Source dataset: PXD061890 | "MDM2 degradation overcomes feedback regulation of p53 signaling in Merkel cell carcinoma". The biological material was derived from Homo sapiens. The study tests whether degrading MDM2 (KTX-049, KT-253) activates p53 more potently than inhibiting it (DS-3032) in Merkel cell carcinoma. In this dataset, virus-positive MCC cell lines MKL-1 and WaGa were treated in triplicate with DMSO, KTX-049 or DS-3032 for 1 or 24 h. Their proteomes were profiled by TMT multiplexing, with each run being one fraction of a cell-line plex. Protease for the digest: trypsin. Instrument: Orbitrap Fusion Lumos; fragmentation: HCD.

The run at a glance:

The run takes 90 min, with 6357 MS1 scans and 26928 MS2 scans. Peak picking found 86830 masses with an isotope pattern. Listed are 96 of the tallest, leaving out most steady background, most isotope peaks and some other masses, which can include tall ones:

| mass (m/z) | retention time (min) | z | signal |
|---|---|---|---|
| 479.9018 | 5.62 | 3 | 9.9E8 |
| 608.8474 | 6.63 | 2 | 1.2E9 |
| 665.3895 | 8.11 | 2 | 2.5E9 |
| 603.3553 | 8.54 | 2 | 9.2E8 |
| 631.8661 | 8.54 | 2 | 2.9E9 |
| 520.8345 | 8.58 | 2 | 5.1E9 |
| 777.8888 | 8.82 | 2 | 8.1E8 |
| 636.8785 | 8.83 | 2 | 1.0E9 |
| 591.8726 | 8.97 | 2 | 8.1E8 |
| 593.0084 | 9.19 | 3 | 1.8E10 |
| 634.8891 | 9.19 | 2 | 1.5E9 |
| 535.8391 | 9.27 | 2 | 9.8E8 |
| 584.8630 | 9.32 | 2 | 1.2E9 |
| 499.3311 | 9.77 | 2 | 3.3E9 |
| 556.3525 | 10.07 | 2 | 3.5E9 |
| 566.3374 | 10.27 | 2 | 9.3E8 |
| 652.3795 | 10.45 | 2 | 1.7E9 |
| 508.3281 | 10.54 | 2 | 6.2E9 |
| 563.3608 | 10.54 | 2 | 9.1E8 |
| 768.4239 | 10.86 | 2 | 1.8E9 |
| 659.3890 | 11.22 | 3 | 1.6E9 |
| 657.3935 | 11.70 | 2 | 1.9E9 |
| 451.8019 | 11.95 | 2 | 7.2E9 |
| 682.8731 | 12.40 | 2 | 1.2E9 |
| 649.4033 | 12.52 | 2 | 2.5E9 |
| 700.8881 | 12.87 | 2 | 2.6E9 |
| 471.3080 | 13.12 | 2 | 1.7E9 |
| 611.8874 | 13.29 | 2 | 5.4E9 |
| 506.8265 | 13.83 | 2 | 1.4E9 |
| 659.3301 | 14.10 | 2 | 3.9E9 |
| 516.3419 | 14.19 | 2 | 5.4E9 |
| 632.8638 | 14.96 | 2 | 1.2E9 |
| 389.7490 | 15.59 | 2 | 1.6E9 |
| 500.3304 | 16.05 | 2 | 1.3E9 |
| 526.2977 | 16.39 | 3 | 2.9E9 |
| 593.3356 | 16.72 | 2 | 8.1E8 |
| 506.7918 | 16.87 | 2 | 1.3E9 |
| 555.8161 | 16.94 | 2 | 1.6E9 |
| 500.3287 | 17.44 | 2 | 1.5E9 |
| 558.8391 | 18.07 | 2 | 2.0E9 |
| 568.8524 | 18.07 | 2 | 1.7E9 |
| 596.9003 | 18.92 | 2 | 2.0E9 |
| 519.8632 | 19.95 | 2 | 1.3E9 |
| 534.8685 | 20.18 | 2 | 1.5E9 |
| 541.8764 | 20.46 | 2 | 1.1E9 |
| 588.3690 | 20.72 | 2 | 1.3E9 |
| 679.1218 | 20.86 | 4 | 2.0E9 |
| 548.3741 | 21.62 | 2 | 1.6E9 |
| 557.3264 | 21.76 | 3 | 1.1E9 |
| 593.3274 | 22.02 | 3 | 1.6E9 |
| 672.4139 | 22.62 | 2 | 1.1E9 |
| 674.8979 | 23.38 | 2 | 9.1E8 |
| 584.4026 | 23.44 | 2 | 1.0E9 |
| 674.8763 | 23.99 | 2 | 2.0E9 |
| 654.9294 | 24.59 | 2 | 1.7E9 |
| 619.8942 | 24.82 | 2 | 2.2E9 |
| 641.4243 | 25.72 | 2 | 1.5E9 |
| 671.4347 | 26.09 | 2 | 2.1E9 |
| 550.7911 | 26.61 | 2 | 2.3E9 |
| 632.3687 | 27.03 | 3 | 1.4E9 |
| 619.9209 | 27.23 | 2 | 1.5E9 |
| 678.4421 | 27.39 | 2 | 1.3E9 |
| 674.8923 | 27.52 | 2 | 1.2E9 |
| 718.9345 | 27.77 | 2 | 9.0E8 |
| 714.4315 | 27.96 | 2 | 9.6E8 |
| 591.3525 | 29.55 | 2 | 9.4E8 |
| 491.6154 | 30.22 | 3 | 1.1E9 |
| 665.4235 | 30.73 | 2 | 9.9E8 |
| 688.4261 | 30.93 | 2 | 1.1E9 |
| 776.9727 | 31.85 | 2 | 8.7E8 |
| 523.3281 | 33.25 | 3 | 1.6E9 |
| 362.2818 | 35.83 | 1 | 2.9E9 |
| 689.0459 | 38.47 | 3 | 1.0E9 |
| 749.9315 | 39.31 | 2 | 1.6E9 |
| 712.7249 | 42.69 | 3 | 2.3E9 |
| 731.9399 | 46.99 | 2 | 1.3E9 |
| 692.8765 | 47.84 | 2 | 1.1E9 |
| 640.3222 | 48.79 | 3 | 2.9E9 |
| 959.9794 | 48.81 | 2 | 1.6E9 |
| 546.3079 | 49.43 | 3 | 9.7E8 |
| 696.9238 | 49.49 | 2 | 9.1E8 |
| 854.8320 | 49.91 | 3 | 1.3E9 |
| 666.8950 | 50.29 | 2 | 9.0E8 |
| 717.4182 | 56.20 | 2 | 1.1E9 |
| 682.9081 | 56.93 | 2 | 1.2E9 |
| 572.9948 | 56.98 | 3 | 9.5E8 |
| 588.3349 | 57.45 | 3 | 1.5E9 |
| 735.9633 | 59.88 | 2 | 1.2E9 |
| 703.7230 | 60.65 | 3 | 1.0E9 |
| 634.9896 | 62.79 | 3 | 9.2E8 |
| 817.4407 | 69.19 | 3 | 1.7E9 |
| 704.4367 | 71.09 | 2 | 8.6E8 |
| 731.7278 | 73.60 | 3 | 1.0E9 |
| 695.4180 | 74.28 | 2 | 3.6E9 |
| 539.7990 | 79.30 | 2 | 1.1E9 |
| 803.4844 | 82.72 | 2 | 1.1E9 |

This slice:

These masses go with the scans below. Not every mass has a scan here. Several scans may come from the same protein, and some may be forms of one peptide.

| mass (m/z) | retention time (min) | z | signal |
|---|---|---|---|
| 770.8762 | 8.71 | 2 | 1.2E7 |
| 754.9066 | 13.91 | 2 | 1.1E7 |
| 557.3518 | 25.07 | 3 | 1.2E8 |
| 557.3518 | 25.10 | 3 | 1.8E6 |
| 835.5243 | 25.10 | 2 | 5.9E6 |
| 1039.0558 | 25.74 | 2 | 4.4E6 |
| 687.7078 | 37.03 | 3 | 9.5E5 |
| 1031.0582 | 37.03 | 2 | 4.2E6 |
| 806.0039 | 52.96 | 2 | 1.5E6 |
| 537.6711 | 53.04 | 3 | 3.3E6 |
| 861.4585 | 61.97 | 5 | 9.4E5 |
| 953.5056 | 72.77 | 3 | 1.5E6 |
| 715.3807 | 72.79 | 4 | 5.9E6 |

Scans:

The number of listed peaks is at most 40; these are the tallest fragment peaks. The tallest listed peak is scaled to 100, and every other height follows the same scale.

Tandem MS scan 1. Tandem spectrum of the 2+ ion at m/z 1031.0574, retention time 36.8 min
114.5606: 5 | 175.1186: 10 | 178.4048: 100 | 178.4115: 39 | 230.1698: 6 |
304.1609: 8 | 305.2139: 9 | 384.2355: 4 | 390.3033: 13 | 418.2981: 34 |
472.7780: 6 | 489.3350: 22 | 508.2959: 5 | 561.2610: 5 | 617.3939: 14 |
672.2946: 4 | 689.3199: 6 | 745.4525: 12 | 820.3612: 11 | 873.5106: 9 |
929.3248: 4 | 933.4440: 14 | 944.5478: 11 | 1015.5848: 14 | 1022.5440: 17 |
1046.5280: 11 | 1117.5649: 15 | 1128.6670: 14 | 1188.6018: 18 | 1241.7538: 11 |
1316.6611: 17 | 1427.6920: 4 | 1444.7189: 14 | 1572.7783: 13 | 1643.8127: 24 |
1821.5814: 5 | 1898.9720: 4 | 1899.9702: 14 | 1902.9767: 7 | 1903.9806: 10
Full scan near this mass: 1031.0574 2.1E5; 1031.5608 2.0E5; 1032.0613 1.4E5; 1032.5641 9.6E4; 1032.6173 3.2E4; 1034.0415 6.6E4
Sequence: [TMTpro]-LAQQQAALLMQQEER
Estimated probability: 99%
From: Splicing factor 3B subunit 2 (SF3B2, Q13435)
Marked peaks: 175.1186 y1, 304.1609 y2, 561.2610 y4, 689.3199 y5, 820.3612 y6, 933.4440 y7, 1046.5280 y8, 1117.5649 y9, 1188.6018 y10, 1316.6611 y11, 1444.7189 y12, 1572.7783 y13, 1643.8127 y14, 418.2981 b1, 489.3350 b2, 617.3939 b3, 745.4525 b4, 873.5106 b5, 944.5478 b6, 1015.5848 b7, 1128.6670 b8, 1241.7538 b9, 672.2946 y5-NH3, 1427.6920 y12-NH3, 390.3033 a1, 1022.5440 parent-NH3++, 305.2139 whole tag

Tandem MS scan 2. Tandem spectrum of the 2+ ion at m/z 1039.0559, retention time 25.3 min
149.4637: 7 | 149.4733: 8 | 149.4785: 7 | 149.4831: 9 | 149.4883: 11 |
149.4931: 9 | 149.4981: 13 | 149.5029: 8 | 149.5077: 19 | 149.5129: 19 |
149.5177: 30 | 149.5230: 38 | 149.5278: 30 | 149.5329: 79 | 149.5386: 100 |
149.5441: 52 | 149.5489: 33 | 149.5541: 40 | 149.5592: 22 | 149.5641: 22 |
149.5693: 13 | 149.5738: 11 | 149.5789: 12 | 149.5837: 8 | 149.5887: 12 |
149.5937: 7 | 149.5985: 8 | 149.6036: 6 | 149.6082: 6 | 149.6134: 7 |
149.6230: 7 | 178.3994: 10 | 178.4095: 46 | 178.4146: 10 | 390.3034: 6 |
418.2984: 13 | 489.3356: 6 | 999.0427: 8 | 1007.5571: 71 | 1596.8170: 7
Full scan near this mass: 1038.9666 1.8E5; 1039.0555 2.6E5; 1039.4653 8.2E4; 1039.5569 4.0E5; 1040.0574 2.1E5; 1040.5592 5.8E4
Sequence: [TMTpro]-LAQQQAALLM[Oxidation]QQEER
Estimated probability: 60%
From: Splicing factor 3B subunit 2 (SF3B2, Q13435), if the peptide is right
Marked peaks: 418.2984 b1, 489.3356 b2, 390.3034 a1

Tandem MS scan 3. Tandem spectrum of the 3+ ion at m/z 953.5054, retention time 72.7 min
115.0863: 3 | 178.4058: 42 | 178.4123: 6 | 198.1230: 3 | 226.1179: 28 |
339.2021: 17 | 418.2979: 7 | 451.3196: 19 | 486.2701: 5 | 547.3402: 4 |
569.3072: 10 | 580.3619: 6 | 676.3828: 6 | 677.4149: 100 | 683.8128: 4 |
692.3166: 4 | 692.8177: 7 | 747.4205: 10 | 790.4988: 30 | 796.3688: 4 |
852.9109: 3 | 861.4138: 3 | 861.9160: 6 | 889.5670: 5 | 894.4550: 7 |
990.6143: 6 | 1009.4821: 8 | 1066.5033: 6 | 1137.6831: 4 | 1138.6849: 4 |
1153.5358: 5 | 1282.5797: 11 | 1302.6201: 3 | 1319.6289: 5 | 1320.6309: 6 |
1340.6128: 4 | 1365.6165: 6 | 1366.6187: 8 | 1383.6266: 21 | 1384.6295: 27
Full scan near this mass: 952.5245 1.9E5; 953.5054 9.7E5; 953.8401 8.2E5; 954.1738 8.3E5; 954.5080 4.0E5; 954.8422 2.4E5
Sequence: [TMTpro]-IEEAM[Oxidation]DGSETPQLFTVLPEK[TMTpro]
Estimated probability: 99%
From: Splicing factor 3B subunit 2 (SF3B2, Q13435)
Marked peaks: 451.3196 y1, 580.3619 y2, 677.4149 y3, 790.4988 y4, 889.5670 y5, 990.6143 y6, 1137.6831 y7, 418.2979 b1, 547.3402 b2, 676.3828 b3, 747.4205 b4, 894.4550 b5, 1009.4821 b6, 1066.5033 b7, 1153.5358 b8, 1282.5797 b9, 1383.6266 b10, 1319.6289 b10-CH4SO, 1365.6165 b10-H2O, 198.1230 internal PQ-CO, 226.1179 internal PQ, 339.2021 internal PQL, 486.2701 internal PQLF, 1138.6849 y7 13C, 1320.6309 b10-CH4SO 13C, 1366.6187 b10-H2O 13C, 1384.6295 b10 13C

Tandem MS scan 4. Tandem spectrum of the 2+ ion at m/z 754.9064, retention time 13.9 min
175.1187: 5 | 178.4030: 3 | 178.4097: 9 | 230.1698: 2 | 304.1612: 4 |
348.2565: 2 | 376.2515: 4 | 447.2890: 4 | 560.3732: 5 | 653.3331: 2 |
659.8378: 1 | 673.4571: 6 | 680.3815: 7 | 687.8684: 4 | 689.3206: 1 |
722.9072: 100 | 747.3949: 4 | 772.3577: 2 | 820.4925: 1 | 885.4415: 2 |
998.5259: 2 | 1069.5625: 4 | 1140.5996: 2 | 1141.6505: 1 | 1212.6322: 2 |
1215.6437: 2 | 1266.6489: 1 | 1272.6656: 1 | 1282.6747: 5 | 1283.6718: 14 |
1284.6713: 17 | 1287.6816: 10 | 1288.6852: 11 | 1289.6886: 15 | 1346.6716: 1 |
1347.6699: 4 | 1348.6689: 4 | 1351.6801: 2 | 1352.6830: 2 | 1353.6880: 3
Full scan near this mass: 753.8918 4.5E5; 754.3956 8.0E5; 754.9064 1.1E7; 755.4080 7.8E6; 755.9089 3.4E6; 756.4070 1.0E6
Against scan 1, this peptide measures about 552.30 Da lighter. Recurring here: that scan's y1, y2 and y5.
Sequence: [TMTpro]-AALLM[Oxidation]QQEER
Estimated probability: 90%
From: Splicing factor 3B subunit 2 (SF3B2, Q13435)
Marked peaks: 175.1187 y1, 304.1612 y2, 689.3206 y5, 376.2515 b1, 447.2890 b2, 560.3732 b3, 673.4571 b4, 820.4925 b5, 772.3577 y6-CH4SO, 885.4415 y7-CH4SO, 998.5259 y8-CH4SO, 1069.5625 y9-CH4SO, 1141.6505 b8-CH4SO, 348.2565 a1, 722.9072 parent-CH4SO++

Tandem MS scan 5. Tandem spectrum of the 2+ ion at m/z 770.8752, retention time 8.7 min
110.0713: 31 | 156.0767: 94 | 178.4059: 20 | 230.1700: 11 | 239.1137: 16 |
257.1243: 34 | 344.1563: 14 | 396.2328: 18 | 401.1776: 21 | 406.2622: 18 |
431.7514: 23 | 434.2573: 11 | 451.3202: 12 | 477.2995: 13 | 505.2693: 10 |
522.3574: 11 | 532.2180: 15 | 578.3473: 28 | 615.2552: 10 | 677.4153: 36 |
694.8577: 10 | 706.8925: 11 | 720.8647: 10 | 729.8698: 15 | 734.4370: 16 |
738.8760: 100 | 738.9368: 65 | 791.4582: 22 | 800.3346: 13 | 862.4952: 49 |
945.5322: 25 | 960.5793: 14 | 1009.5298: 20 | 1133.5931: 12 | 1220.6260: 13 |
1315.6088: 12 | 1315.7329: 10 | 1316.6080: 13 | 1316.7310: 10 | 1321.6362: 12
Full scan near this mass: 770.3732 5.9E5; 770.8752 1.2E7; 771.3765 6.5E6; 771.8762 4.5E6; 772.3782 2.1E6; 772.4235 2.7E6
Sequence: [TMTpro]-TATVGGAM[Oxidation]MGSTH
Estimated probability: 99%
From: Splicing factor 3B subunit 2 (SF3B2, Q13435)
Marked peaks: 156.0767 y1, 257.1243 y2, 344.1563 y3, 401.1776 y4, 532.2180 y5, 406.2622 b1, 477.2995 b2, 578.3473 b3, 677.4153 b4, 734.4370 b5, 791.4582 b6, 862.4952 b7, 1009.5298 b8, 239.1137 y2-H2O, 615.2552 y6-CH4SO, 800.3346 y9-CH4SO, 945.5322 b8-CH4SO, 1133.5931 b10-CH4SO, 1220.6260 b11-CH4SO, 738.8760 parent-CH4SO++, 110.0713 imm. H

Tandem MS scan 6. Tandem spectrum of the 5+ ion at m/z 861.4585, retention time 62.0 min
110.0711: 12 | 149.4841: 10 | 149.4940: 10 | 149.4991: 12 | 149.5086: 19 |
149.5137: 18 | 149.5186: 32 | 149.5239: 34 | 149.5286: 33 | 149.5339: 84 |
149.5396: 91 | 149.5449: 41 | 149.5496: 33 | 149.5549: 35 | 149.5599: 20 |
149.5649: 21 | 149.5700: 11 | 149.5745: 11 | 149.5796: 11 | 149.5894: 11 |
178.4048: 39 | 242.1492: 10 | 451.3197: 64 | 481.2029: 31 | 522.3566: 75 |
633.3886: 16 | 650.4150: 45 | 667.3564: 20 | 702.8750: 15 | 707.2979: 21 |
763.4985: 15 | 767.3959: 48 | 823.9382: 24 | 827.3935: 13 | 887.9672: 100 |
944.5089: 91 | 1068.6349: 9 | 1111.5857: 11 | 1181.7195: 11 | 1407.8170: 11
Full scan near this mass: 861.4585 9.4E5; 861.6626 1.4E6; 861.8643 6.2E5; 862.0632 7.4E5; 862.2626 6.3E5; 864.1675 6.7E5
Sequence: [Acetyl]-ATEHPEPPK[TMTpro]AELQLPPPPPPGHYGAWAAQELQAK[TMTpro]
Estimated probability: 90%
From: Splicing factor 3B subunit 2 (SF3B2, Q13435)
Marked peaks: 451.3197 y1, 522.3566 y2, 650.4150 y3, 763.4985 y4, 1111.5857 y18++, 481.2029 b4, 707.2979 b6, 667.3564 b9++, 702.8750 b10++, 767.3959 b11++, 823.9382 b12++, 887.9672 b13++, 944.5089 b14++, 633.3886 y3-NH3, 242.1492 internal LQ, 110.0711 imm. H

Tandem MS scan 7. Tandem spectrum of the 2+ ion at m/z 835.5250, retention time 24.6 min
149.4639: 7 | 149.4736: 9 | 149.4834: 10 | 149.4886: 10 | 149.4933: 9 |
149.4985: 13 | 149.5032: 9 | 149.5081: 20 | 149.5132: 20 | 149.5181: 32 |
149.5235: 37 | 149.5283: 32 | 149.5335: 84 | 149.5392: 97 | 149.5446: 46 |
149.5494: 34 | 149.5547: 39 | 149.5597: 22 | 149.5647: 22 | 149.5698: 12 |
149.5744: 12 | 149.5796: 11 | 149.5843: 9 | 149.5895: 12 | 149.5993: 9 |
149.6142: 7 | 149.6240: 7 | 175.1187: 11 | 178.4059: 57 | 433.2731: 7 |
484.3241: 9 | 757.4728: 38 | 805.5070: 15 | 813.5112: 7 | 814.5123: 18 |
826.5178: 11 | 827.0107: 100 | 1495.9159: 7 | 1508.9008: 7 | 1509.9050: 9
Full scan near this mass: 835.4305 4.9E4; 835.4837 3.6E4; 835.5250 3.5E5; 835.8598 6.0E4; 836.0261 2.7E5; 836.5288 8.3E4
Sequence: [TMTpro]-QTGIVLNRPVLR
Estimated probability: 90%
From: Splicing factor 3B subunit 2 (SF3B2, Q13435)
Marked peaks: 175.1187 y1, 484.3241 y4, 433.2731 b1, 1495.9159 b11, 826.5178 parent-H2O++, 827.0107 parent-NH3++

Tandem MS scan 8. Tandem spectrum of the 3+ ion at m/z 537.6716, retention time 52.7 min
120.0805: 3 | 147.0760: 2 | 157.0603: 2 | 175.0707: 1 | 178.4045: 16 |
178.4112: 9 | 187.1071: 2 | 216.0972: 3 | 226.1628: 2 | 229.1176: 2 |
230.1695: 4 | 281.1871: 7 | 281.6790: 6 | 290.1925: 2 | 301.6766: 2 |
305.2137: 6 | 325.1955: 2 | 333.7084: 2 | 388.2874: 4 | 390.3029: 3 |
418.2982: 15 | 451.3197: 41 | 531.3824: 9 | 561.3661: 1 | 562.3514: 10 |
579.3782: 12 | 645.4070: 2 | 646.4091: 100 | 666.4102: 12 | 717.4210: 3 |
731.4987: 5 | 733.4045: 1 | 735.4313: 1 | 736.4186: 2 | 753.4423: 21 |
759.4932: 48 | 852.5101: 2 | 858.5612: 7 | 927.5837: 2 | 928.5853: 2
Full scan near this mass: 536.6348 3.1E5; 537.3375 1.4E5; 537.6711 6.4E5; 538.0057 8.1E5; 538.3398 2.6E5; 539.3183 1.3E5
Sequence: [TMTpro]-LIDIVSSQK[TMTpro]
Estimated probability: 99%
From: Serine/threonine-protein kinase Chk1 (CHEK1, O14757)
Marked peaks: 451.3197 y1, 226.1628 y1++, 579.3782 y2, 290.1925 y2++, 666.4102 y3, 333.7084 y3++, 753.4423 y4, 852.5101 y5, 418.2982 b1, 531.3824 b2, 646.4091 b3, 759.4932 b4, 858.5612 b5, 561.3661 y2-H2O, 562.3514 y2-NH3, 281.6790 y2-NH3++, 325.1955 y3-NH3++, 735.4313 y4-H2O, 736.4186 y4-NH3, 927.5837 b6-H2O, 390.3029 a1, 731.4987 a4, 147.0760 internal SS-CO, 157.0603 internal SS-H2O, 175.0707 internal SS, 187.1071 internal VS, 216.0972 internal SQ, 229.1176 internal ID, 305.2137 whole tag, 928.5853 b6-H2O 13C

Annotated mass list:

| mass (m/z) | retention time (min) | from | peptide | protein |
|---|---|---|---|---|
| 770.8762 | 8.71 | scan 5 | [TMTpro]-TATVGGAM[Oxidation]MGSTH | SF3B2 |
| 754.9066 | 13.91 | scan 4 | [TMTpro]-AALLM[Oxidation]QQEER | SF3B2 |
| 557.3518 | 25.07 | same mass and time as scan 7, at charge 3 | [TMTpro]-QTGIVLNRPVLR | SF3B2 |
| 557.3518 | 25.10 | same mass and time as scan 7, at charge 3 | [TMTpro]-QTGIVLNRPVLR | SF3B2 |
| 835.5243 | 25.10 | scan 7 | [TMTpro]-QTGIVLNRPVLR | SF3B2 |
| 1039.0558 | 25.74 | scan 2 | [TMTpro]-LAQQQAALLM[Oxidation]QQEER (uncertain) | SF3B2, if the peptide is right |
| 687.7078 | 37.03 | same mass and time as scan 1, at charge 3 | [TMTpro]-LAQQQAALLMQQEER | SF3B2 |
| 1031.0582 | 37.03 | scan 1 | [TMTpro]-LAQQQAALLMQQEER | SF3B2 |
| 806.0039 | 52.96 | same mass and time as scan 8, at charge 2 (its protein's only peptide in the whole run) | [TMTpro]-LIDIVSSQK[TMTpro] | CHEK1 (rests on one peptide) |
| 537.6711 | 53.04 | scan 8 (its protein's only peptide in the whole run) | [TMTpro]-LIDIVSSQK[TMTpro] | CHEK1 (rests on one peptide) |
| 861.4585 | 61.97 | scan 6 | [Acetyl]-ATEHPEPPK[TMTpro]AELQLPPPPPPGHYGAWAAQELQAK[TMTpro] | SF3B2 |
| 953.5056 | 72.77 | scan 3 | [TMTpro]-IEEAM[Oxidation]DGSETPQLFTVLPEK[TMTpro] | SF3B2 |
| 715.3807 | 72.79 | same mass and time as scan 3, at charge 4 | [TMTpro]-IEEAM[Oxidation]DGSETPQLFTVLPEK[TMTpro] | SF3B2 |

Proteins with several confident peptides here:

- Scans 1, 3, 4, 5, 6 and 7: 6 peptides of Splicing factor 3B subunit 2 (SF3B2, Q13435). These scans cover residues 2-35, 60-71, 149-163, 771-790 and 792-804 of its 895 residues. Scan 2 may belong here too.